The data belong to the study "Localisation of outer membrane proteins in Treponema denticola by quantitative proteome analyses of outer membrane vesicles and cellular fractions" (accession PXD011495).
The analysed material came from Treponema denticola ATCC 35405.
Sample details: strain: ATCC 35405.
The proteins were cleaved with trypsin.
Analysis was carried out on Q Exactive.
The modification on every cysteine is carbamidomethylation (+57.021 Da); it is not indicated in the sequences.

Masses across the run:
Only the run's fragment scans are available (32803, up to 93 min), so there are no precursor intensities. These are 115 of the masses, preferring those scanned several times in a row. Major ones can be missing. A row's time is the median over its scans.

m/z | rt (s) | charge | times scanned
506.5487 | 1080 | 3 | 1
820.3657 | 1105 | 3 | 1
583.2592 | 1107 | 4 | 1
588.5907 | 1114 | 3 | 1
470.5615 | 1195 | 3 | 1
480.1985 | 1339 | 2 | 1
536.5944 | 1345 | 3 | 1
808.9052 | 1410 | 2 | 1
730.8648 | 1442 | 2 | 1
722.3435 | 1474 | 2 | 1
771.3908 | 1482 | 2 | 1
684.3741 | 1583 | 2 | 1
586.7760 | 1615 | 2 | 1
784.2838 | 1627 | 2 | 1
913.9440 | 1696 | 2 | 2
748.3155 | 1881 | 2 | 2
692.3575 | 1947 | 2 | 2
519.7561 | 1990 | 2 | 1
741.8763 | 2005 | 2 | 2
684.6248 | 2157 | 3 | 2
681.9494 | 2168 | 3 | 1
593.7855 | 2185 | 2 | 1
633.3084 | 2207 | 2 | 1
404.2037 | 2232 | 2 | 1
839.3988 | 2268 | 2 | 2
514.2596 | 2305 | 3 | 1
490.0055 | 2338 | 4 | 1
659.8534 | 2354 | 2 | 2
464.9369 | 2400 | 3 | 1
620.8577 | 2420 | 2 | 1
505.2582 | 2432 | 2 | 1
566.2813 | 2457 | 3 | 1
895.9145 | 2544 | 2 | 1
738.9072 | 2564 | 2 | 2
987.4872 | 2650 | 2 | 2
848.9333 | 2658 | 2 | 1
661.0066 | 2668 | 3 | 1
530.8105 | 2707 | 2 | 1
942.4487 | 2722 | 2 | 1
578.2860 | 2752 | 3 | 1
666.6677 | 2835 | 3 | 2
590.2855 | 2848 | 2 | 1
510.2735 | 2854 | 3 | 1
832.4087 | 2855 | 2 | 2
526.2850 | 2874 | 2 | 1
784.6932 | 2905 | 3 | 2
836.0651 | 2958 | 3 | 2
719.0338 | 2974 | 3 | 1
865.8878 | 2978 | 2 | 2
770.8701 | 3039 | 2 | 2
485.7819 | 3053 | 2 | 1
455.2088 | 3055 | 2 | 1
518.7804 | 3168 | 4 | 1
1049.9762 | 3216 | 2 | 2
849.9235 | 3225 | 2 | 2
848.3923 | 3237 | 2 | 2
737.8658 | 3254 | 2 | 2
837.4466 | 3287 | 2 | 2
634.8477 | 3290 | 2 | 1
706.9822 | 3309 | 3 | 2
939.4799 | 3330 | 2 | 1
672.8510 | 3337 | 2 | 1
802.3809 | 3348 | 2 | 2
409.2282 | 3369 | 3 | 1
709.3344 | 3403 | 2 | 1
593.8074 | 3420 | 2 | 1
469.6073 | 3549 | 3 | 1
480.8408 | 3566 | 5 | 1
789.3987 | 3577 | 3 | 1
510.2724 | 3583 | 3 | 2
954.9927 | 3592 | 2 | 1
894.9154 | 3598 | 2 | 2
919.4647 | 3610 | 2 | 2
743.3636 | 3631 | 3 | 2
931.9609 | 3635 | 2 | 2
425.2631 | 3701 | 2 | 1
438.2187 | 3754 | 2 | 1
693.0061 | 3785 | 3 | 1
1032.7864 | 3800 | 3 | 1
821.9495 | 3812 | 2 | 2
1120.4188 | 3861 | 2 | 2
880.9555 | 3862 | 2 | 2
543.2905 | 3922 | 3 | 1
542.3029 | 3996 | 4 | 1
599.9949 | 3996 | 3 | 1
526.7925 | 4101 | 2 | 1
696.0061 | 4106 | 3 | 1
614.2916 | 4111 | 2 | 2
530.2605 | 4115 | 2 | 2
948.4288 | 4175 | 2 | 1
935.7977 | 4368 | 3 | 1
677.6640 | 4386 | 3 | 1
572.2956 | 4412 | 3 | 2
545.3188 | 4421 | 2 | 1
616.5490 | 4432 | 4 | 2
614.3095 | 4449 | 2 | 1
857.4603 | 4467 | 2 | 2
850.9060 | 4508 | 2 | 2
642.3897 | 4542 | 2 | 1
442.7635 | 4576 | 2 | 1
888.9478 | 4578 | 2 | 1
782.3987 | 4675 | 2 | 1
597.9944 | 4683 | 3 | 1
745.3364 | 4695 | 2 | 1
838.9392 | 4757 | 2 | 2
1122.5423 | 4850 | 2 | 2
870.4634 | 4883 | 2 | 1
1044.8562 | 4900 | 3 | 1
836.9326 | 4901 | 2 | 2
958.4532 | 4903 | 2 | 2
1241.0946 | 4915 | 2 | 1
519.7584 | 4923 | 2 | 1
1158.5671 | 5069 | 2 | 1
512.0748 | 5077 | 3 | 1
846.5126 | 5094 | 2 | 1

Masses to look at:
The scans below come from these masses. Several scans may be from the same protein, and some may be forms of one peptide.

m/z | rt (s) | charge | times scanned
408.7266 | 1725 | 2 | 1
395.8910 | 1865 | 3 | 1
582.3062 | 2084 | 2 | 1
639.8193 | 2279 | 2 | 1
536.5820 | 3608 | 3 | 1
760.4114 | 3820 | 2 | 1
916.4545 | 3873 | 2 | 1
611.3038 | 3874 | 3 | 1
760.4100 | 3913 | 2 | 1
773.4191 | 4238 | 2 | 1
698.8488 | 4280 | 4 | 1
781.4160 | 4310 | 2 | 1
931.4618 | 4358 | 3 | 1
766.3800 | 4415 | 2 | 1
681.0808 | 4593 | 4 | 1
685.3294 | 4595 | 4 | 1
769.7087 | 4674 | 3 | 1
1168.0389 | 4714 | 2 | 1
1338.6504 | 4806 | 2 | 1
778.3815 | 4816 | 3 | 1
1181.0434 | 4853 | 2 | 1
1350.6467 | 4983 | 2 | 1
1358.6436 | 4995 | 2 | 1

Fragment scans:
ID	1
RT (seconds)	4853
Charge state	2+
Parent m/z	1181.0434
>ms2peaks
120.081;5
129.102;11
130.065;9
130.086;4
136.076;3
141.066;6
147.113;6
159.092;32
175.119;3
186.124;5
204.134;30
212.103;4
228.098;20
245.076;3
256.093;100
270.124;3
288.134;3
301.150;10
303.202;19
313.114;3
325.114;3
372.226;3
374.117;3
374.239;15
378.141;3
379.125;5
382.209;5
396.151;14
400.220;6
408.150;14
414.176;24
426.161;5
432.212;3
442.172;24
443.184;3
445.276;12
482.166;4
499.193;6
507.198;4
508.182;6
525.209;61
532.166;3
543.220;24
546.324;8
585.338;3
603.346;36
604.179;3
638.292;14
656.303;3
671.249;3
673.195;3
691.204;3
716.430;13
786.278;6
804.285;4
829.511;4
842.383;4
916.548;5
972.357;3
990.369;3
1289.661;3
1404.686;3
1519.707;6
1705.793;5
Annotation:
147.113 → y1
204.134 → y2
303.202 → y3
374.239 → y4
445.276 → y5
546.324 → y6
603.346 → y7
716.430 → y8
829.511 → y9
916.548 → y10
1289.661 → y13
1404.686 → y14
1519.707 → y15
1705.793 → y16
141.066 → b1
256.093 → b2
442.172 → b3
543.220 → b4
656.303 → b5
842.383 → b6
129.102 → y1-H2O
130.086 → y1-NH3
186.124 → y2-H2O
585.338 → y7-H2O
525.209 → b4-H2O
638.292 → b5-H2O
228.098 → a2
414.176 → a3
245.076 → internal DE
270.124 → internal WT-H2O
288.134 → internal WT
301.150 → internal GTAA
374.117 → internal DEE
532.166 → internal WDDD
159.092 → immonium W
Rank 1: (+26)-NDWTLWDDDEESLIGTAAVGK
Certainty: 0.90
Source protein: Peptide ABC transporter, peptide-binding protein OppA (oppA, Q73NT1)

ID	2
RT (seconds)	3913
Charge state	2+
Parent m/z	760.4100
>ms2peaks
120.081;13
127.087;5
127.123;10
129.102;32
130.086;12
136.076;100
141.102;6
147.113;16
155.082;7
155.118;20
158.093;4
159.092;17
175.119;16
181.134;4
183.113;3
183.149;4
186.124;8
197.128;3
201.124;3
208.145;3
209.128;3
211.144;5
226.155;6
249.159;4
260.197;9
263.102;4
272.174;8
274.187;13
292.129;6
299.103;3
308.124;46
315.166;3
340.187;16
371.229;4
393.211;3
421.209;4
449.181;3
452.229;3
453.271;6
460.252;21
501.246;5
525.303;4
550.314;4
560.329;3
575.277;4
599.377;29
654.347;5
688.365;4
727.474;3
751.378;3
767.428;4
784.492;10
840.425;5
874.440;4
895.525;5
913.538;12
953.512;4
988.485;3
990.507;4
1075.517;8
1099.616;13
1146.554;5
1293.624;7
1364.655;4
Annotation:
147.113 → y1
260.197 → y2
599.377 → y5
727.474 → y6
784.492 → y7
913.538 → y8
1099.616 → y9
550.314 → y9(2+)
308.124 → b3
421.209 → b4
129.102 → y1-H2O
130.086 → y1-NH3
371.229 → y3-H2O
895.525 → y8-H2O
501.246 → b9-NH3(2+)
393.211 → a4
183.149 → internal PL-CO
186.124 → internal GK
211.144 → internal PL
226.155 → internal KP
315.166 → internal EGK
340.187 → internal PLE
453.271 → internal PLEI
136.076 → immonium Y
159.092 → immonium W
Rank 1: SGYLWEGKPLEIK
Certainty: 0.99
Source protein: Peptide ABC transporter, peptide-binding protein OppA (oppA, Q73NT1)

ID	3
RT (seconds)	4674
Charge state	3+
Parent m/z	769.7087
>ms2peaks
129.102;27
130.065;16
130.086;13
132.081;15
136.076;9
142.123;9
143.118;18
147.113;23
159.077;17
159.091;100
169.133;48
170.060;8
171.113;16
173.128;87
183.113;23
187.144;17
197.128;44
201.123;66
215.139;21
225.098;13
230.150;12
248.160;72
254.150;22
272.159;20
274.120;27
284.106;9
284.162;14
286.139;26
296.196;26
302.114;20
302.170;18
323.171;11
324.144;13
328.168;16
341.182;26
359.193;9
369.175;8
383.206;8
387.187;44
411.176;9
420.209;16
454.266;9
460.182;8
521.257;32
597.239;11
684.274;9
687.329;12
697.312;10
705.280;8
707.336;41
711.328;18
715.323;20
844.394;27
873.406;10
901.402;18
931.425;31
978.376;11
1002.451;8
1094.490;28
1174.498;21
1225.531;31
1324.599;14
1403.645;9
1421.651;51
Annotation:
147.113 → y1
248.160 → y2
420.209 → y4
521.257 → y5
707.336 → y6
844.394 → y7
931.425 → y8
1094.490 → y9
1225.531 → y10
1324.599 → y11
1421.651 → y12
711.328 → y12(2+)
201.123 → b2
129.102 → y1-H2O
130.086 → y1-NH3
230.150 → y2-H2O
1403.645 → y12-H2O
183.113 → b2-H2O
296.196 → b3-H2O
454.266 → b5-H2O
173.128 → a2
143.118 → internal GL-CO
159.077 → internal TG
169.133 → internal PV-CO
171.113 → internal GL
187.144 → internal LT-CO
197.128 → internal PV
215.139 → internal LT
225.098 → internal SH
254.150 → internal LTG-H2O
272.159 → internal LTG
274.120 → internal DW-CO
284.162 → internal SLT-H2O
286.139 → internal GLD
302.114 → internal DW
302.170 → internal SLT
324.144 → internal HW
328.168 → internal PVM
359.193 → internal SLTG
383.206 → internal WPV
387.187 → internal TGLD
411.176 → internal SHW
460.182 → internal WTGD
715.323 → internal PVMYSH
136.076 → immonium Y
159.091 → immonium W
Rank 1: ISLTGLDWPVMYSHWTGDTK
Certainty: 0.99
Source protein: Peptide ABC transporter, peptide-binding protein OppA (oppA, Q73NT1)

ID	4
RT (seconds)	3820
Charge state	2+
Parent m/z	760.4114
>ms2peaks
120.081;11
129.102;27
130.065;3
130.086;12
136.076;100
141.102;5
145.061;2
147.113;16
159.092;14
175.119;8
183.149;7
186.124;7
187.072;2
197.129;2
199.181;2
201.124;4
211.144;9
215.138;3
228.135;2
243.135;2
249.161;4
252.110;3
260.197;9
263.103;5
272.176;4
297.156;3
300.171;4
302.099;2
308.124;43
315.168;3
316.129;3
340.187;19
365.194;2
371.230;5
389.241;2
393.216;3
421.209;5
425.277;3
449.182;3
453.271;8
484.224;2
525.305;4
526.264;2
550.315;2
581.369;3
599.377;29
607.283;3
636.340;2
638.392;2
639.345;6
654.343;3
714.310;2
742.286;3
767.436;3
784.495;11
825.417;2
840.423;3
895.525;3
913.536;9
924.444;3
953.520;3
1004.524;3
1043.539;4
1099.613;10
The same precursor as scan 2, but 2 min earlier. Recurring here: scan 2's b4, y1, y2, y5, y7, y8, y9 and y9(2+).
Annotation:
147.113 → y1
260.197 → y2
389.241 → y3
599.377 → y5
784.495 → y7
913.536 → y8
1099.613 → y9
550.315 → y9(2+)
145.061 → b2
308.124 → b3
421.209 → b4
607.283 → b5
129.102 → y1-H2O
130.086 → y1-NH3
371.230 → y3-H2O
581.369 → y5-H2O
895.525 → y8-H2O
393.216 → a4
183.149 → internal PL-CO
186.124 → internal GK
187.072 → internal EG
211.144 → internal PL
215.138 → internal LE-CO
243.135 → internal LE
272.176 → internal LW-CO
297.156 → internal EGK-H2O
300.171 → internal LW
315.168 → internal EGK
316.129 → internal WE
340.187 → internal PLE
453.271 → internal PLEI
136.076 → immonium Y
159.092 → immonium W
Rank 1: SGYLWEGKPLEIK
Certainty: 0.99
Source protein: Peptide ABC transporter, peptide-binding protein OppA (oppA, Q73NT1)

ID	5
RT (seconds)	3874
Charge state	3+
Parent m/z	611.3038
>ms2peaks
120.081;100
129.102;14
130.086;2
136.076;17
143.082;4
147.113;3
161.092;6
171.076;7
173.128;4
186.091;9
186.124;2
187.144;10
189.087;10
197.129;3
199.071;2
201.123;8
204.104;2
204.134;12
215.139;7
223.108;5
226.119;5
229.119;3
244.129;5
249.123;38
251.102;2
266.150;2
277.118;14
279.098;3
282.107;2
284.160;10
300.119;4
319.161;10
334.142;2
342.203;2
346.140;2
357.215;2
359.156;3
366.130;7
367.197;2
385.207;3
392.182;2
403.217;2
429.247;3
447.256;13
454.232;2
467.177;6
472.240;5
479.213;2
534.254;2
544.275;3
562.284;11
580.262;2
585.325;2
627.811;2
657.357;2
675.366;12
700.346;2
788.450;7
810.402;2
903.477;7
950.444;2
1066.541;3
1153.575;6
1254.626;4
Annotation:
147.113 → y1
204.134 → y2
319.161 → y3
447.256 → y4
562.284 → y5
675.366 → y6
788.450 → y7
903.477 → y8
1066.541 → y9
1153.575 → y10
1254.626 → y11
627.811 → y11(2+)
277.118 → b2
129.102 → y1-H2O
130.086 → y1-NH3
186.124 → y2-H2O
429.247 → y4-H2O
544.275 → y5-H2O
657.357 → y6-H2O
346.140 → b3-H2O
249.123 → a2
161.092 → internal ST-CO
171.076 → internal ST-H2O
187.144 → internal TL-CO
189.087 → internal ST
197.129 → internal TL-H2O
201.123 → internal DI-CO
215.139 → internal TL
223.108 → internal SY-CO
229.119 → internal DI
244.129 → internal DK
251.102 → internal SY
279.098 → internal YD
342.203 → internal DIL
357.215 → internal LDK
359.156 → internal DKD
366.130 → internal SYD
392.182 → internal YDI
403.217 → internal STLT
467.177 → internal TSYD
472.240 → internal LDKD
479.213 → internal SYDI
120.081 → immonium F
136.076 → immonium Y
Rank 1: FESTLTSYDILDKDGK
Certainty: 0.99
Source protein: Peptide ABC transporter, peptide-binding protein OppA (oppA, Q73NT1)

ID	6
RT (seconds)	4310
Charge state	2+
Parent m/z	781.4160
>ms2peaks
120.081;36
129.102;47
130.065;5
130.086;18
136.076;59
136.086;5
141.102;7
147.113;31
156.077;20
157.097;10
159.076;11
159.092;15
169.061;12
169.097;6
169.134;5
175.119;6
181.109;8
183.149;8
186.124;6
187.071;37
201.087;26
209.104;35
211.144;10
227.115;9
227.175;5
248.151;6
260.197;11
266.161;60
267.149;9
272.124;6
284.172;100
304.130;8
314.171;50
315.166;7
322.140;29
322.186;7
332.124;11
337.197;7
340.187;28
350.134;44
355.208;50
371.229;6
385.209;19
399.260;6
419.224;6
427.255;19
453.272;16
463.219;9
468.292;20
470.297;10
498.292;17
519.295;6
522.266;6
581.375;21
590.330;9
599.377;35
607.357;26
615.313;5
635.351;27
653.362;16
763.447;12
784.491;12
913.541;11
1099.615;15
Against scan 4, this peptide measures about 42.01 Da heavier. Recurring here: scan 4's y1, y2, y5, y7, y8 and y9. Moved by the same mass: scan 4's b2 to 187.071, b3 to 350.134, b4 to 463.219.
Annotation:
147.113 → y1
260.197 → y2
599.377 → y5
784.491 → y7
913.541 → y8
1099.615 → y9
187.071 → b2
350.134 → b3
463.219 → b4
129.102 → y1-H2O
130.086 → y1-NH3
371.229 → y3-H2O
169.061 → b2-H2O
332.124 → b3-H2O
159.076 → a2
322.140 → a3
315.166 → internal EGK
340.187 → internal PLE
453.272 → internal PLEI
136.076 → immonium Y
159.092 → immonium W
Rank 1: (ac)-SGYLWEGKPLEIK
Certainty: 0.85
Runners-up: something else [0.15]
Source protein: Peptide ABC transporter, peptide-binding protein OppA (oppA, Q73NT1)

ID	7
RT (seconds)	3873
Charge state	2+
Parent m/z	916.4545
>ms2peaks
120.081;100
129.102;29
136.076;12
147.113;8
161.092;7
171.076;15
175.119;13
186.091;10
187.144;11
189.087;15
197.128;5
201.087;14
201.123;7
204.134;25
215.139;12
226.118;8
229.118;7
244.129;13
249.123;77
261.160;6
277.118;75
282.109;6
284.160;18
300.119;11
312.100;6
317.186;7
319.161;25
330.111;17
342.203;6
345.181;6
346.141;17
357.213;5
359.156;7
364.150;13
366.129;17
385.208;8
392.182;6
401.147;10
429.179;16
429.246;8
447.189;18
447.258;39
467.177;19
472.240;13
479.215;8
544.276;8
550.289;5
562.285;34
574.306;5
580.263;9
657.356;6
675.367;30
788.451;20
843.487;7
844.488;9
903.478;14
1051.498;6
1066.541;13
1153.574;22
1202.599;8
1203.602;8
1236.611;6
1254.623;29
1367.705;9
Same neutral mass as scan 5, in a different charge state and at about the same time. The peaks in common include that scan's y4, y5, y6, y7, y8, y9, y10 and y11.
Annotation:
147.113 → y1
204.134 → y2
319.161 → y3
447.258 → y4
562.285 → y5
675.367 → y6
788.451 → y7
903.478 → y8
1066.541 → y9
1153.574 → y10
1254.623 → y11
1367.705 → y12
277.118 → b2
364.150 → b3
129.102 → y1-H2O
429.246 → y4-H2O
544.276 → y5-H2O
657.356 → y6-H2O
1236.611 → y11-H2O
346.141 → b3-H2O
447.189 → b4-H2O
249.123 → a2
161.092 → internal ST-CO
171.076 → internal ST-H2O
187.144 → internal TL-CO
189.087 → internal ST
197.128 → internal TL-H2O
201.123 → internal DI-CO
215.139 → internal TL
229.118 → internal DI
244.129 → internal DK
342.203 → internal DIL
357.213 → internal LDK
359.156 → internal DKD
366.129 → internal SYD
392.182 → internal YDI
467.177 → internal TSYD
472.240 → internal LDKD
479.215 → internal SYDI
120.081 → immonium F
136.076 → immonium Y
Rank 1: FESTLTSYDILDKDGK
Certainty: 0.99
Source protein: Peptide ABC transporter, peptide-binding protein OppA (oppA, Q73NT1)

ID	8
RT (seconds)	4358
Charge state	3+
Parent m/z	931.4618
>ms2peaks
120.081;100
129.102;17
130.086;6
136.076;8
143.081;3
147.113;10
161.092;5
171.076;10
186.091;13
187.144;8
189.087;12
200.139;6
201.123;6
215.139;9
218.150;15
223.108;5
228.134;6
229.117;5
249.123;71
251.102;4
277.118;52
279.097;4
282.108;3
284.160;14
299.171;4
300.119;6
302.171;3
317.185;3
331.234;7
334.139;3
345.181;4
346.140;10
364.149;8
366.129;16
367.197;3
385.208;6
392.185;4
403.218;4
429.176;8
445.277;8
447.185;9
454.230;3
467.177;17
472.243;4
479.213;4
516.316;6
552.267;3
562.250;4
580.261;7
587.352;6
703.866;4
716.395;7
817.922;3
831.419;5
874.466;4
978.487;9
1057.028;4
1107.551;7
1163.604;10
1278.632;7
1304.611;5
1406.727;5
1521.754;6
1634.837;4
Annotation:
147.113 → y1
218.150 → y2
331.234 → y3
445.277 → y4
516.316 → y5
587.352 → y6
716.395 → y7
831.419 → y8
978.487 → y9
1163.604 → y11
1278.632 → y12
1406.727 → y13
703.866 → y13(2+)
1521.754 → y14
1634.837 → y15
817.922 → y15(2+)
874.466 → y16(2+)
1057.028 → y19(2+)
1107.551 → y20(2+)
277.118 → b2
364.149 → b3
129.102 → y1-H2O
130.086 → y1-NH3
200.139 → y2-H2O
201.123 → y2-NH3
346.140 → b3-H2O
447.185 → b4-H2O
249.123 → a2
143.081 → internal AA
161.092 → internal ST-CO
171.076 → internal ST-H2O
187.144 → internal TL-CO
189.087 → internal ST
215.139 → internal TL
223.108 → internal SY-CO
228.134 → internal NI
229.117 → internal DI
251.102 → internal SY
279.097 → internal YD
284.160 → internal STL-H2O
299.171 → internal ANI
302.171 → internal STL
366.129 → internal SYD
392.185 → internal YDI
403.218 → internal STLT
467.177 → internal TSYD
472.243 → internal LDKD
479.213 → internal SYDI
120.081 → immonium F
136.076 → immonium Y
Rank 1: FESTLTSYDILDKDGKFDEAANIAK via the M+1 peak
Certainty: 0.99
Source protein: Peptide ABC transporter, peptide-binding protein OppA (oppA, Q73NT1)

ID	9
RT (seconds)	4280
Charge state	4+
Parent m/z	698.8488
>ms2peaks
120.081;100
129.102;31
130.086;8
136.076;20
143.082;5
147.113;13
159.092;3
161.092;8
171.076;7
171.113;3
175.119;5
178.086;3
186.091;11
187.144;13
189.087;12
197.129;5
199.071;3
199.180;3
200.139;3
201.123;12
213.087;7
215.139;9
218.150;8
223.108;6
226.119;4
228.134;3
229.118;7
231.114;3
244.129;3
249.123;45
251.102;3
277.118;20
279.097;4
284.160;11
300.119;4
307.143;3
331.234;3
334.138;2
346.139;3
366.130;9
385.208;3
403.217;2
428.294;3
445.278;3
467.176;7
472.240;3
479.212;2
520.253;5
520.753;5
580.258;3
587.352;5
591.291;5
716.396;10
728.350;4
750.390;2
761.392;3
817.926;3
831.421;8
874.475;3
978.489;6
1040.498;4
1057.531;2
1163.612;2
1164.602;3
Annotation:
147.113 → y1
218.150 → y2
331.234 → y3
445.278 → y4
587.352 → y6
716.396 → y7
831.421 → y8
978.489 → y9
1163.612 → y11
761.392 → y14(2+)
817.926 → y15(2+)
874.475 → y16(2+)
277.118 → b2
129.102 → y1-H2O
130.086 → y1-NH3
200.139 → y2-H2O
201.123 → y2-NH3
346.139 → b3-H2O
249.123 → a2
143.082 → internal AA
161.092 → internal ST-CO
171.076 → internal ST-H2O
187.144 → internal TL-CO
189.087 → internal ST
197.129 → internal TL-H2O
215.139 → internal TL
223.108 → internal SY-CO
228.134 → internal NI
229.118 → internal DI
244.129 → internal DK
251.102 → internal SY
279.097 → internal YD
366.130 → internal SYD
403.217 → internal STLT
467.176 → internal TSYD
472.240 → internal LDKD
479.212 → internal SYDI
120.081 → immonium F
136.076 → immonium Y
Rank 1: FESTLTSYDILDKDGKFDEAANIAK via the M+1 peak
Certainty: 0.99
Source protein: Peptide ABC transporter, peptide-binding protein OppA (oppA, Q73NT1)

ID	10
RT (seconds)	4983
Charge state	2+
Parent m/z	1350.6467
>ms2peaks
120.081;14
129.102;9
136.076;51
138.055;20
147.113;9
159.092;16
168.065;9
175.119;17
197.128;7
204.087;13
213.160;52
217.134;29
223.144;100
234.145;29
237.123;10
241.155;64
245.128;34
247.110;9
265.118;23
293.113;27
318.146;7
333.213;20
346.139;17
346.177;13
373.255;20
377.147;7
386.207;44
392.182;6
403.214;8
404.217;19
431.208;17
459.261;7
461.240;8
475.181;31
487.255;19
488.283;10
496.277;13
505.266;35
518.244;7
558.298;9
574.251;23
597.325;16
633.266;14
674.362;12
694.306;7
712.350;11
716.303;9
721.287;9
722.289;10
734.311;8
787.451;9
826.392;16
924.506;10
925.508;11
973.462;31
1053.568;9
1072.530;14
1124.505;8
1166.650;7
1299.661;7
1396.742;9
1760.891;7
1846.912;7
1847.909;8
Annotation:
147.113 → y1
234.145 → y2
333.213 → y3
496.277 → y4
597.325 → y5
712.350 → y6
826.392 → y7
973.462 → y8
1072.530 → y9
1299.661 → y11
241.155 → b2
404.217 → b3
505.266 → b4
129.102 → y1-H2O
223.144 → b2-H2O
386.207 → b3-H2O
487.255 → b4-H2O
213.160 → a2
217.134 → internal PF-CO
237.123 → internal TY-CO
245.128 → internal PF
247.110 → internal TY-H2O
265.118 → internal TY
346.177 → internal TPF
377.147 → internal FND
431.208 → internal PFW
633.266 → internal PFWSD
734.311 → internal PFWSDT
120.081 → immonium F
136.076 → immonium Y
159.092 → immonium W
Rank 1: (+26)-ITYTPFWSDTYNLVFNDTYVSK
Certainty: 0.90
Source protein: Peptide ABC transporter, peptide-binding protein OppA (oppA, Q73NT1)

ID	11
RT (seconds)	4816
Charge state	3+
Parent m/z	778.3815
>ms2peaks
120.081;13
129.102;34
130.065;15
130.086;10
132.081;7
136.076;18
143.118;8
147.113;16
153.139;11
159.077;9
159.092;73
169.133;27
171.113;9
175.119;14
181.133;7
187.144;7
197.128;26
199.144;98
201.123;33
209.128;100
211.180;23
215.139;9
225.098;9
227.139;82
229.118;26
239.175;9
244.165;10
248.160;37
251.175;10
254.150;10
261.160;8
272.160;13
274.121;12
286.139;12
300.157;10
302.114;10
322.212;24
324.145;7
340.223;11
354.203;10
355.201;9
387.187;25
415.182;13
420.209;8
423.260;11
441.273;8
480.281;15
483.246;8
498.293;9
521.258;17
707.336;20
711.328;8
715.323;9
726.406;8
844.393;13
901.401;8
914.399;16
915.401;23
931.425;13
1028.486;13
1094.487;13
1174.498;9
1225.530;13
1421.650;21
Relative to scan 3, this peptide measures about 26.02 Da heavier. Shared peaks include that scan's y5, y6, y7, y8, y9, y10, y12 and y12(2+). Shifted by that mass: that scan's b2 to 227.139.
Annotation:
147.113 → y1
248.160 → y2
420.209 → y4
521.258 → y5
707.336 → y6
844.393 → y7
931.425 → y8
1094.487 → y9
1225.530 → y10
1421.650 → y12
711.328 → y12(2+)
227.139 → b2
340.223 → b3
441.273 → b4
498.293 → b5
726.406 → b7
129.102 → y1-H2O
130.086 → y1-NH3
914.399 → y8-NH3
209.128 → b2-H2O
322.212 → b3-H2O
423.260 → b4-H2O
480.281 → b5-H2O
199.144 → a2
143.118 → internal GL-CO
159.077 → internal TG
169.133 → internal PV-CO
171.113 → internal GL
187.144 → internal LT-CO
197.128 → internal PV
201.123 → internal SL
215.139 → internal LT
225.098 → internal SH
229.118 → internal LD
254.150 → internal LTG-H2O
272.160 → internal LTG
274.121 → internal DW-CO
286.139 → internal GLD
302.114 → internal DW
324.145 → internal HW
387.187 → internal TGLD
715.323 → internal PVMYSH
136.076 → immonium Y
159.092 → immonium W
Rank 1: (+26)-ISLTGLDWPVMYSHWTGDTK
Certainty: 0.90
Source protein: Peptide ABC transporter, peptide-binding protein OppA (oppA, Q73NT1)

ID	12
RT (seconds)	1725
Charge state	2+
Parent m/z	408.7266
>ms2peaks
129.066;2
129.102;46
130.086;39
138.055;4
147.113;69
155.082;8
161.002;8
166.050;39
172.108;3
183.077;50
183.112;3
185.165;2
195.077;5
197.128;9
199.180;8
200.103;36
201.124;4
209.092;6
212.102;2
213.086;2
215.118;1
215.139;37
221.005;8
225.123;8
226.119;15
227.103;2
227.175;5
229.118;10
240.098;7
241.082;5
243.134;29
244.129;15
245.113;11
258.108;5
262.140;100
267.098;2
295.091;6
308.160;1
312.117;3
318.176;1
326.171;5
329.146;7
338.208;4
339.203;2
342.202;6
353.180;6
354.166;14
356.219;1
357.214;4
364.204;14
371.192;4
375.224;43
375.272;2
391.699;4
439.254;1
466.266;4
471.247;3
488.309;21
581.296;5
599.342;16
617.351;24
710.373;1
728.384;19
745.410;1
Annotation:
147.113 → y1
262.140 → y2
375.224 → y3
488.309 → y4
617.351 → y5
745.410 → y6
200.103 → b2
329.146 → b3
129.102 → y1-H2O
130.086 → y1-NH3
244.129 → y2-H2O
245.113 → y2-NH3
357.214 → y3-H2O
599.342 → y5-H2O
728.384 → y6-NH3
364.204 → y6-H2O(2+)
183.077 → b2-NH3
312.117 → b3-NH3
172.108 → a2
199.180 → internal LL-CO
201.124 → internal LD-CO
215.139 → internal EL-CO
225.123 → internal EL-H2O
227.175 → internal LL
229.118 → internal LD
240.098 → internal QE-H2O
243.134 → internal EL
258.108 → internal QE
338.208 → internal ELL-H2O
342.202 → internal LLD
353.180 → internal QEL-H2O
356.219 → internal ELL
371.192 → internal QEL
471.247 → internal ELLD
Rank 1: AQELLDK
Certainty: 0.99
Source protein: Peptide ABC transporter, peptide-binding protein OppA (oppA, Q73NT1)

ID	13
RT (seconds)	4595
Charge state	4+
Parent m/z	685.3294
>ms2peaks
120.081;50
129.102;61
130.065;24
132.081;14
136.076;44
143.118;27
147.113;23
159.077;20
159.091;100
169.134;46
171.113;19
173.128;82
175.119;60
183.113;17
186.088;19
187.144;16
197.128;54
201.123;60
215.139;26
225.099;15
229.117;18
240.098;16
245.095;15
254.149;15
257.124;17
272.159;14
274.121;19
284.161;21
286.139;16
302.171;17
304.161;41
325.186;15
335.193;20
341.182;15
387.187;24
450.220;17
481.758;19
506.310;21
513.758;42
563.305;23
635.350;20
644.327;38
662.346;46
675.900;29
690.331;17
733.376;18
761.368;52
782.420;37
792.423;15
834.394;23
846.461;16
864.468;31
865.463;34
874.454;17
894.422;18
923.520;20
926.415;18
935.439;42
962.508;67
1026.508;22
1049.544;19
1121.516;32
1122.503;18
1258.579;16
Annotation:
175.119 → y1
304.161 → y2
662.346 → y5
834.394 → y7
935.439 → y8
1121.516 → y9
1258.579 → y10
926.415 → y15(2+)
201.123 → b2
894.422 → y15-CH4SO(2+)
183.113 → b2-H2O
173.128 → a2
254.149 → internal LTG-H2O
272.159 → internal LTG
284.161 → internal SLT-H2O
286.139 → internal GLD
302.171 → internal SLT
387.187 → internal KEE
136.076 → immonium Y
159.091 → immonium W
Rank 1: ISLTGLDWPVM(ox)YSHWTGDTKEER via the M+1 peak
Certainty: 0.85
Runners-up: something else [0.15]
Source protein: Peptide ABC transporter, peptide-binding protein OppA (oppA, Q73NT1)

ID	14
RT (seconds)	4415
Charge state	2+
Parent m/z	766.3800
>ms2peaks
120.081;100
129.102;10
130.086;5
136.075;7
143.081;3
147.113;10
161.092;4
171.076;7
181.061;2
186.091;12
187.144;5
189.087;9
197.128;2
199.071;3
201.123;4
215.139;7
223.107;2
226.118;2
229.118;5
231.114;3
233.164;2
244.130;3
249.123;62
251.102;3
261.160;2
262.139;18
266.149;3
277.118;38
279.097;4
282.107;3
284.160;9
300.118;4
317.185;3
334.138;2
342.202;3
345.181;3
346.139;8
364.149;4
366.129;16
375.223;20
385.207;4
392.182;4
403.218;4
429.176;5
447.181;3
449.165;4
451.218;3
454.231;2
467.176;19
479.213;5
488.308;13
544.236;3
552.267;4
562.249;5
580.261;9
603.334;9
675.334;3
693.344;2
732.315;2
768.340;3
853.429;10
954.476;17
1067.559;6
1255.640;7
Relative to scan 5, this peptide measures about 300.14 Da lighter. Shared peaks include that scan's b2 and y1. Shifted by that mass: scan 5's y5 to 262.139 (y2 here), y6 to 375.223 (y3 here), y7 to 488.308 (y4 here), y8 to 603.334 (y5 here), y10 to 853.429 (y7 here).
Annotation:
147.113 → y1
262.139 → y2
375.223 → y3
488.308 → y4
603.334 → y5
853.429 → y7
954.476 → y8
1067.559 → y9
1255.640 → y11
277.118 → b2
364.149 → b3
129.102 → y1-H2O
130.086 → y1-NH3
244.130 → y2-H2O
346.139 → b3-H2O
249.123 → a2
161.092 → internal ST-CO
171.076 → internal ST-H2O
187.144 → internal TL-CO
189.087 → internal ST
197.128 → internal TL-H2O
201.123 → internal DI-CO
215.139 → internal TL
223.107 → internal SY-CO
229.118 → internal DI
251.102 → internal SY
279.097 → internal YD
342.202 → internal DIL
366.129 → internal SYD
392.182 → internal YDI
403.218 → internal STLT
467.176 → internal TSYD
479.213 → internal SYDI
120.081 → immonium F
136.075 → immonium Y
Rank 1: FESTLTSYDILDK
Certainty: 0.99
Source protein: Peptide ABC transporter, peptide-binding protein OppA (oppA, Q73NT1)

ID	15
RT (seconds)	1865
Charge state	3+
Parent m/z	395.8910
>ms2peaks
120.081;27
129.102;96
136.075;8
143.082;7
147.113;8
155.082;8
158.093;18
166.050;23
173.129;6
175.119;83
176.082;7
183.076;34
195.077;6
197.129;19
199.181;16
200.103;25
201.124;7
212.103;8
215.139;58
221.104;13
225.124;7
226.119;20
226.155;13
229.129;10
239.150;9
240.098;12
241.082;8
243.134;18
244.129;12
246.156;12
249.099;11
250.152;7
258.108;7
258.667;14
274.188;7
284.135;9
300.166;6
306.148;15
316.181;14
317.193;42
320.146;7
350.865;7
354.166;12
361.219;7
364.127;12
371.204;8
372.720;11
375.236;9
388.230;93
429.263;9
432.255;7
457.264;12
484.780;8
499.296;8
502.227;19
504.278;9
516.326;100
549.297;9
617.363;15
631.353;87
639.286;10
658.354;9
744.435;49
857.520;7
Compared with scan 12, the neutral mass is about 369.21 Da heavier. Shared peaks include that scan's b2. Moved by the same mass: scan 12's y1 to 516.326 (y5 here), y2 to 631.353 (y6 here), y3 to 744.435 (y7 here), y4 to 857.520 (y8 here).
Annotation:
175.119 → y1
246.156 → y2
317.193 → y3
388.230 → y4
516.326 → y5
258.667 → y5(2+)
631.353 → y6
316.181 → y6(2+)
744.435 → y7
372.720 → y7(2+)
857.520 → y8
429.263 → y8(2+)
200.103 → b2
158.093 → y1-NH3
229.129 → y2-NH3
300.166 → y3-NH3
371.204 → y4-NH3
499.296 → y5-NH3
250.152 → y5-NH3(2+)
484.780 → y9-H2O(2+)
549.297 → y10-NH3(2+)
183.076 → b2-NH3
143.082 → internal AA
215.139 → internal EL-CO
225.124 → internal EL-H2O
240.098 → internal QE-H2O
243.134 → internal EL
244.129 → internal DK
258.108 → internal QE
Rank 1: AQELLDKAAAR
Certainty: 0.99
Source protein: Peptide ABC transporter, peptide-binding protein OppA (oppA, Q73NT1)

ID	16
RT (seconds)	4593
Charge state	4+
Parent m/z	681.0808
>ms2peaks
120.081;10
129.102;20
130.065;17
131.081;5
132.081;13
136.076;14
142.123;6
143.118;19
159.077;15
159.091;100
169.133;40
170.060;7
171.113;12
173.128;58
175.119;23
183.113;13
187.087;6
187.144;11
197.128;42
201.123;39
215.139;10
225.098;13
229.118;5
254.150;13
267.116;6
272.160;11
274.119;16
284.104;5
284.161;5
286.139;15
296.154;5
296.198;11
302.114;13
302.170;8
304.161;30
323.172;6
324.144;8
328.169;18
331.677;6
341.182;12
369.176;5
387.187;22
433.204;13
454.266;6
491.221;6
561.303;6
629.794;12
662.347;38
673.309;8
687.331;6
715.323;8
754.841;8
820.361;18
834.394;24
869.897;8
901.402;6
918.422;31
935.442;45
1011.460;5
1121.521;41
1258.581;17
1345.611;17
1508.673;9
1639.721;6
Relative to scan 3, the neutral mass is about 414.19 Da heavier. Shared peaks include scan 3's b2. Moved by the same mass: scan 3's y1 to 561.303 (y4 here), y2 to 662.347 (y5 here), y4 to 834.394 (y7 here), y5 to 935.442 (y8 here), y6 to 1121.521 (y9 here).
Annotation:
175.119 → y1
304.161 → y2
433.204 → y3
561.303 → y4
662.347 → y5
331.677 → y5(2+)
834.394 → y7
935.442 → y8
1121.521 → y9
1258.581 → y10
629.794 → y10(2+)
1345.611 → y11
673.309 → y11(2+)
1508.673 → y12
754.841 → y12(2+)
1639.721 → y13
820.361 → y13(2+)
869.897 → y14(2+)
918.422 → y15(2+)
1011.460 → y16(2+)
201.123 → b2
183.113 → b2-H2O
296.198 → b3-H2O
454.266 → b5-H2O
173.128 → a2
131.081 → internal TG-CO
143.118 → internal GL-CO
159.077 → internal TG
169.133 → internal PV-CO
171.113 → internal GL
187.144 → internal LT-CO
197.128 → internal PV
215.139 → internal LT
225.098 → internal SH
229.118 → internal LD
254.150 → internal LTG-H2O
272.160 → internal LTG
274.119 → internal DW-CO
284.161 → internal SLT-H2O
286.139 → internal GLD
302.114 → internal DW
302.170 → internal SLT
324.144 → internal HW
328.169 → internal PVM
369.176 → internal KEE-H2O
387.187 → internal KEE
715.323 → internal PVMYSH
136.076 → immonium Y
159.091 → immonium W
Rank 1: ISLTGLDWPVMYSHWTGDTKEER
Certainty: 0.99
Source protein: Peptide ABC transporter, peptide-binding protein OppA (oppA, Q73NT1)

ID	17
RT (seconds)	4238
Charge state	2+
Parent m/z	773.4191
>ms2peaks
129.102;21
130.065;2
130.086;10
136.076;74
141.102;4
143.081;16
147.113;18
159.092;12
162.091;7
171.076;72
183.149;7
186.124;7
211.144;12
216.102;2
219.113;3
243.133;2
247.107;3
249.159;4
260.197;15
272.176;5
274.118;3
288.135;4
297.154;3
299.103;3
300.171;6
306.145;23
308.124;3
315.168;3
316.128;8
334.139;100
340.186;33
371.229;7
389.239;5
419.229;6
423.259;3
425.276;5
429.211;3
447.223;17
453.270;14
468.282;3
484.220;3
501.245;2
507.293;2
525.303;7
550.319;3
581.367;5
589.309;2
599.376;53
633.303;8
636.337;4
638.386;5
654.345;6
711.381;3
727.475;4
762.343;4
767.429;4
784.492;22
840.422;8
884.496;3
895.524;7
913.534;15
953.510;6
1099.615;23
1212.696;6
Compared with scan 4, this peptide measures about 26.02 Da heavier. The peaks in common include that scan's y1, y2, y3, y5, y7, y8 and y9. Shifted by that mass: that scan's b2 to 171.076, b3 to 334.139, b4 to 447.223, b5 to 633.303.
Annotation:
147.113 → y1
260.197 → y2
389.239 → y3
599.376 → y5
727.475 → y6
784.492 → y7
913.534 → y8
1099.615 → y9
1212.696 → y10
171.076 → b2
334.139 → b3
447.223 → b4
633.303 → b5
762.343 → b6
129.102 → y1-H2O
130.086 → y1-NH3
371.229 → y3-H2O
581.367 → y5-H2O
895.524 → y8-H2O
316.128 → b3-H2O
429.211 → b4-H2O
143.081 → a2
306.145 → a3
419.229 → a4
183.149 → internal PL-CO
186.124 → internal GK
211.144 → internal PL
243.133 → internal LE
272.176 → internal LW-CO
297.154 → internal EGK-H2O
300.171 → internal LW
315.168 → internal EGK
340.186 → internal PLE
453.270 → internal PLEI
468.282 → internal KPLE
501.245 → internal WEGK
136.076 → immonium Y
159.092 → immonium W
Rank 1: (+26)-SGYLWEGKPLEIK
Certainty: 0.85
Runners-up: something else [0.15]
Source protein: Peptide ABC transporter, peptide-binding protein OppA (oppA, Q73NT1)

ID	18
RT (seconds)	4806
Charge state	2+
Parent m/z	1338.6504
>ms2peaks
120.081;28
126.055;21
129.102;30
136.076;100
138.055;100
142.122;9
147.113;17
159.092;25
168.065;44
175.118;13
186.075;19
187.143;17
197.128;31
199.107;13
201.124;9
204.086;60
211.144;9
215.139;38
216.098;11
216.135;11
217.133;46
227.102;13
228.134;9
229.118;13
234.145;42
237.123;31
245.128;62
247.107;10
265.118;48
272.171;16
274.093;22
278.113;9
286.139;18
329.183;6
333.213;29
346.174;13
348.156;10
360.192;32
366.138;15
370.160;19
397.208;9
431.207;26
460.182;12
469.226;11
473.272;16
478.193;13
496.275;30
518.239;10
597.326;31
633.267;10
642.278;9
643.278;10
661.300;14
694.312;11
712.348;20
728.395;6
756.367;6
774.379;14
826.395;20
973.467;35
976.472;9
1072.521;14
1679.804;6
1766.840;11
Annotation:
147.113 → y1
234.145 → y2
333.213 → y3
496.275 → y4
597.326 → y5
712.348 → y6
826.395 → y7
973.467 → y8
1072.521 → y9
976.472 → y16(2+)
215.139 → b2
129.102 → y1-H2O
216.135 → y2-H2O
197.128 → b2-H2O
360.192 → b3-H2O
187.143 → a2
346.174 → internal TPF
431.207 → internal PFW
478.193 → internal FNDT
518.239 → internal PFWS
633.267 → internal PFWSD
120.081 → immonium F
136.076 → immonium Y
159.092 → immonium W
Rank 1: ITYTPFWSDTYNLVFNDTYVSK via the M+2 peak
Certainty: 0.70
Runners-up: ITYTPFWSDTYN(deam)LVFNDTYVSK via the M+1 peak [0.20]
The 1 Da shift has two readings: isotope or deamidation.
Source protein: Peptide ABC transporter, peptide-binding protein OppA (oppA, Q73NT1)

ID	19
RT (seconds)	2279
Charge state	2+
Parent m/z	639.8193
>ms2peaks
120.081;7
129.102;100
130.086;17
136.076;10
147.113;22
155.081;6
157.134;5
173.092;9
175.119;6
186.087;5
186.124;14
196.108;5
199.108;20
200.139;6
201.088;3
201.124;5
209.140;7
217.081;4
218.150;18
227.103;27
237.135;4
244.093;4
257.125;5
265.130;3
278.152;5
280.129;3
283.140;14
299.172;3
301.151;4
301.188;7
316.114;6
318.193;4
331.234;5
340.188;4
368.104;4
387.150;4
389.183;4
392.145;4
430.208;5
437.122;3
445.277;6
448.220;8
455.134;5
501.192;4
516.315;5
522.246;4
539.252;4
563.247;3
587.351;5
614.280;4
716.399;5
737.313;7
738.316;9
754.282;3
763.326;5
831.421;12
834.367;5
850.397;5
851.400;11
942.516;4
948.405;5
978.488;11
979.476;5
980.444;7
Annotation:
147.113 → y1
218.150 → y2
331.234 → y3
445.277 → y4
516.315 → y5
587.351 → y6
716.399 → y7
831.421 → y8
978.488 → y9
301.151 → b3
448.220 → b4
563.247 → b5
763.326 → b7
834.367 → b8
948.405 → b9
129.102 → y1-H2O
130.086 → y1-NH3
200.139 → y2-H2O
201.124 → y2-NH3
283.140 → b3-H2O
430.208 → b4-H2O
522.246 → b10-H2O(2+)
257.125 → internal AAN
299.172 → internal ANI
316.114 → internal DEA
387.150 → internal DEAA
392.145 → internal FDE
120.081 → immonium F
Rank 1: DGKFDEAANIAK
Certainty: 0.99
Source protein: Peptide ABC transporter, peptide-binding protein OppA (oppA, Q73NT1)

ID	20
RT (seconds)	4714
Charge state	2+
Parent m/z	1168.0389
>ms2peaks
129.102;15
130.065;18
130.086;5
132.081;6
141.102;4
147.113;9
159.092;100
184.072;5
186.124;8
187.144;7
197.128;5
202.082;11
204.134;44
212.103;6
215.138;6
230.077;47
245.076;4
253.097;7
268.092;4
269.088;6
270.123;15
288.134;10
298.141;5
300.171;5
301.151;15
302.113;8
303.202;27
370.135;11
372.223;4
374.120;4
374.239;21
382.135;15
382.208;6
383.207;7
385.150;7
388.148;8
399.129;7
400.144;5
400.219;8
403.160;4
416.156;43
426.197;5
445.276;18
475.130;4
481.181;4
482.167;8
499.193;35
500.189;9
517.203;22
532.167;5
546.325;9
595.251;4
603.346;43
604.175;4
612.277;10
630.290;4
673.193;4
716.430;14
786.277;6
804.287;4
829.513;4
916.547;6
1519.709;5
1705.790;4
Compared with scan 1, the neutral mass is about 26.01 Da lighter. Recurring here: that scan's y5, y6, y7, y8, y9, y10, y15 and y16. Moved by the same mass: that scan's b2 to 230.077, b3 to 416.156, b4 to 517.203, b5 to 630.290.
Annotation:
147.113 → y1
204.134 → y2
303.202 → y3
374.239 → y4
445.276 → y5
546.325 → y6
603.346 → y7
716.430 → y8
829.513 → y9
916.547 → y10
1519.709 → y15
1705.790 → y16
230.077 → b2
416.156 → b3
517.203 → b4
630.290 → b5
129.102 → y1-H2O
130.086 → y1-NH3
186.124 → y2-H2O
399.129 → b3-NH3
499.193 → b4-H2O
612.277 → b5-H2O
202.082 → a2
187.144 → internal TL-CO
197.128 → internal TL-H2O
215.138 → internal TL
245.076 → internal DE
270.123 → internal WT-H2O
288.134 → internal WT
300.171 → internal LW
301.151 → internal GTAA
302.113 → internal DW
374.120 → internal DEE
385.150 → internal DWT-H2O
403.160 → internal DWT
475.130 → internal DDDE
532.167 → internal WDDD
159.092 → immonium W
Rank 1: NDWTLWDDDEESLIGTAAVGK
Certainty: 0.99
Source protein: Peptide ABC transporter, peptide-binding protein OppA (oppA, Q73NT1)

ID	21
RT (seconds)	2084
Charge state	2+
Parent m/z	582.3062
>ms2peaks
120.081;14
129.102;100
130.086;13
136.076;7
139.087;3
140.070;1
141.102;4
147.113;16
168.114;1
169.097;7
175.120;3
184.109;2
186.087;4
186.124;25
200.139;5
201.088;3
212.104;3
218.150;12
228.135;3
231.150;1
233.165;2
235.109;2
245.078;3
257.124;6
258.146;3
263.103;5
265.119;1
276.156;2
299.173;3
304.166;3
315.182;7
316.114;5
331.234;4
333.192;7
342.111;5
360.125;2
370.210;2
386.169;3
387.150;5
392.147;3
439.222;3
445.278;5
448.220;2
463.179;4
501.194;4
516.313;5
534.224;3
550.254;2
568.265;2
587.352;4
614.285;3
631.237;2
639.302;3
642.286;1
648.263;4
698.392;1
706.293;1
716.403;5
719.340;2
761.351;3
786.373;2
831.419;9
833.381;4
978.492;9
Relative to scan 19, this peptide measures about 115.03 Da lighter. Recurring here: that scan's y2, y3, y4, y5, y6, y7, y8 and y9. Shifted by that mass: that scan's b3 to 186.124 (b2 here), b4 to 333.192 (b3 here), b5 to 448.220 (b4 here), b8 to 719.340 (b7 here), b9 to 833.381 (b8 here).
Annotation:
147.113 → y1
218.150 → y2
331.234 → y3
445.278 → y4
516.313 → y5
587.352 → y6
716.403 → y7
831.419 → y8
978.492 → y9
186.124 → b2
333.192 → b3
448.220 → b4
719.340 → b7
833.381 → b8
129.102 → y1-H2O
130.086 → y1-NH3
200.139 → y2-H2O
698.392 → y7-H2O
168.114 → b2-H2O
169.097 → b2-NH3
315.182 → b3-H2O
257.124 → internal AAN
299.173 → internal ANI
316.114 → internal DEA
370.210 → internal AANI
386.169 → internal EAAN
387.150 → internal DEAA
392.147 → internal FDE
463.179 → internal FDEA
120.081 → immonium F
Rank 1: GKFDEAANIAK
Certainty: 0.99
Source protein: Peptide ABC transporter, peptide-binding protein OppA (oppA, Q73NT1)

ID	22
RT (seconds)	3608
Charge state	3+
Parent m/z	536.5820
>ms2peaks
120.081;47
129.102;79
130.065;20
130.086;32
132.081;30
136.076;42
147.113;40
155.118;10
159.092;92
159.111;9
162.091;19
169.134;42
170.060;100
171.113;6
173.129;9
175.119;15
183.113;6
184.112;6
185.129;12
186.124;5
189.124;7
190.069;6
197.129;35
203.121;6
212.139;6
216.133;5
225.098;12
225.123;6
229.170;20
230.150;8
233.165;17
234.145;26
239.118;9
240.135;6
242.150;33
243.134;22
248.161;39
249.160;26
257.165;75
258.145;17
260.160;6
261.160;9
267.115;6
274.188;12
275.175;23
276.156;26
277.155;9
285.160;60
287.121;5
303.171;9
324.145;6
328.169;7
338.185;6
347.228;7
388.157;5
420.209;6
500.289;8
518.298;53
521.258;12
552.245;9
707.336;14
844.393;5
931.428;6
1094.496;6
Relative to scan 3, the neutral mass is about 699.38 Da lighter. Shared peaks include scan 3's y1, y2, y4, y5, y6, y7, y8 and y9.
Annotation:
147.113 → y1
248.161 → y2
420.209 → y4
521.258 → y5
707.336 → y6
844.393 → y7
931.428 → y8
1094.496 → y9
129.102 → y1-H2O
130.086 → y1-NH3
230.150 → y2-H2O
328.169 → internal PVM
136.076 → immonium Y
159.092 → immonium W
Rank 1: WPVMYSHWTGDTK
Certainty: 0.99
Source protein: Peptide ABC transporter, peptide-binding protein OppA (oppA, Q73NT1)

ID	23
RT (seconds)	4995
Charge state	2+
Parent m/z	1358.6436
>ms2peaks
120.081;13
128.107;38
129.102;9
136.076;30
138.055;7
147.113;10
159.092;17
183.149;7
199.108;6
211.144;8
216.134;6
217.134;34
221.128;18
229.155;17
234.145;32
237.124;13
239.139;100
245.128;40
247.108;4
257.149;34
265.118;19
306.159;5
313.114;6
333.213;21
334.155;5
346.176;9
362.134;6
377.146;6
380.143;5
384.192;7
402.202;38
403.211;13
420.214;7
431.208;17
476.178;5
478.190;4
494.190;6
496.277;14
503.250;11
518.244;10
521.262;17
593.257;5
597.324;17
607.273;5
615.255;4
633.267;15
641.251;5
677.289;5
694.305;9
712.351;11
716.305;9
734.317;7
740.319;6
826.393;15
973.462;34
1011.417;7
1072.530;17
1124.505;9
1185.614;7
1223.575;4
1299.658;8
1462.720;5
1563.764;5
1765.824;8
Against scan 10, the neutral mass is about 15.99 Da heavier. Shared peaks include scan 10's y3, y4, y5, y6, y7, y8, y9 and y11. Moved by the same mass: that scan's b2 to 257.149, b3 to 420.214, b4 to 521.262.
Annotation:
147.113 → y1
234.145 → y2
333.213 → y3
496.277 → y4
597.324 → y5
712.351 → y6
826.393 → y7
973.462 → y8
1072.530 → y9
1185.614 → y10
1299.658 → y11
1462.720 → y12
1563.764 → y13
1765.824 → y15
257.149 → b2
420.214 → b3
521.262 → b4
129.102 → y1-H2O
216.134 → y2-H2O
239.139 → b2-H2O
402.202 → b3-H2O
503.250 → b4-H2O
128.107 → a1
229.155 → a2
199.108 → internal TP
217.134 → internal PF-CO
237.124 → internal TY-CO
245.128 → internal PF
247.108 → internal TY-H2O
265.118 → internal TY
306.159 → internal FW-CO
334.155 → internal FW
346.176 → internal TPF
362.134 → internal DTY-H2O
377.146 → internal FND
380.143 → internal DTY
431.208 → internal PFW
478.190 → internal FNDT
494.190 → internal DTYN
633.267 → internal PFWSD
734.317 → internal PFWSDT
120.081 → immonium F
136.076 → immonium Y
159.092 → immonium W
Rank 1: (ac)-ITYTPFWSDTYNLVFNDTYVSK
Certainty: 0.85
Runners-up: something else [0.15]
Source protein: Peptide ABC transporter, peptide-binding protein OppA (oppA, Q73NT1)

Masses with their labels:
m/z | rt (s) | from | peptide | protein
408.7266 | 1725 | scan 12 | AQELLDK | oppA
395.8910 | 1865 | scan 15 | AQELLDKAAAR | oppA
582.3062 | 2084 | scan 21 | GKFDEAANIAK | oppA
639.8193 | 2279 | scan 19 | DGKFDEAANIAK | oppA
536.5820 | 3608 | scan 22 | WPVMYSHWTGDTK | oppA
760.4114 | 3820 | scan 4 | SGYLWEGKPLEIK | oppA
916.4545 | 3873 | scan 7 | FESTLTSYDILDKDGK | oppA
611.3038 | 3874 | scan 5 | FESTLTSYDILDKDGK | oppA
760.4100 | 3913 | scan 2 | SGYLWEGKPLEIK | oppA
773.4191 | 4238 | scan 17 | (+26)-SGYLWEGKPLEIK | oppA
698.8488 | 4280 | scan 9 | FESTLTSYDILDKDGKFDEAANIAK via the M+1 peak | oppA
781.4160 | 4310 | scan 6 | (ac)-SGYLWEGKPLEIK | oppA
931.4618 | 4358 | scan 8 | FESTLTSYDILDKDGKFDEAANIAK via the M+1 peak | oppA
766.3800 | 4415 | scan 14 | FESTLTSYDILDK | oppA
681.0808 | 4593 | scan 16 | ISLTGLDWPVMYSHWTGDTKEER | oppA
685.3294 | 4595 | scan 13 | ISLTGLDWPVM(ox)YSHWTGDTKEER via the M+1 peak | oppA
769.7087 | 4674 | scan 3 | ISLTGLDWPVMYSHWTGDTK | oppA
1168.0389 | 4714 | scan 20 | NDWTLWDDDEESLIGTAAVGK | oppA
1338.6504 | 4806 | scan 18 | ITYTPFWSDTYNLVFNDTYVSK via the M+2 peak (uncertain) | oppA
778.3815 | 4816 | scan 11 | (+26)-ISLTGLDWPVMYSHWTGDTK | oppA
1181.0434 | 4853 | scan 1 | (+26)-NDWTLWDDDEESLIGTAAVGK | oppA
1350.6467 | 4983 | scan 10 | (+26)-ITYTPFWSDTYNLVFNDTYVSK | oppA
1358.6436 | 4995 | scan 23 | (ac)-ITYTPFWSDTYNLVFNDTYVSK | oppA

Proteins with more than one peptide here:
- Scans 1, 2, 3, 4, 5, 6, 7, 8, 9, 10, 11, 12, 13, 14, 15, 16, 17, 18, 19, 20, 21, 22 and 23: 13 peptides of Peptide ABC transporter, peptide-binding protein OppA (oppA, Q73NT1). These scans cover residues 336-392, 406-440 and 445-467 of its 591 residues.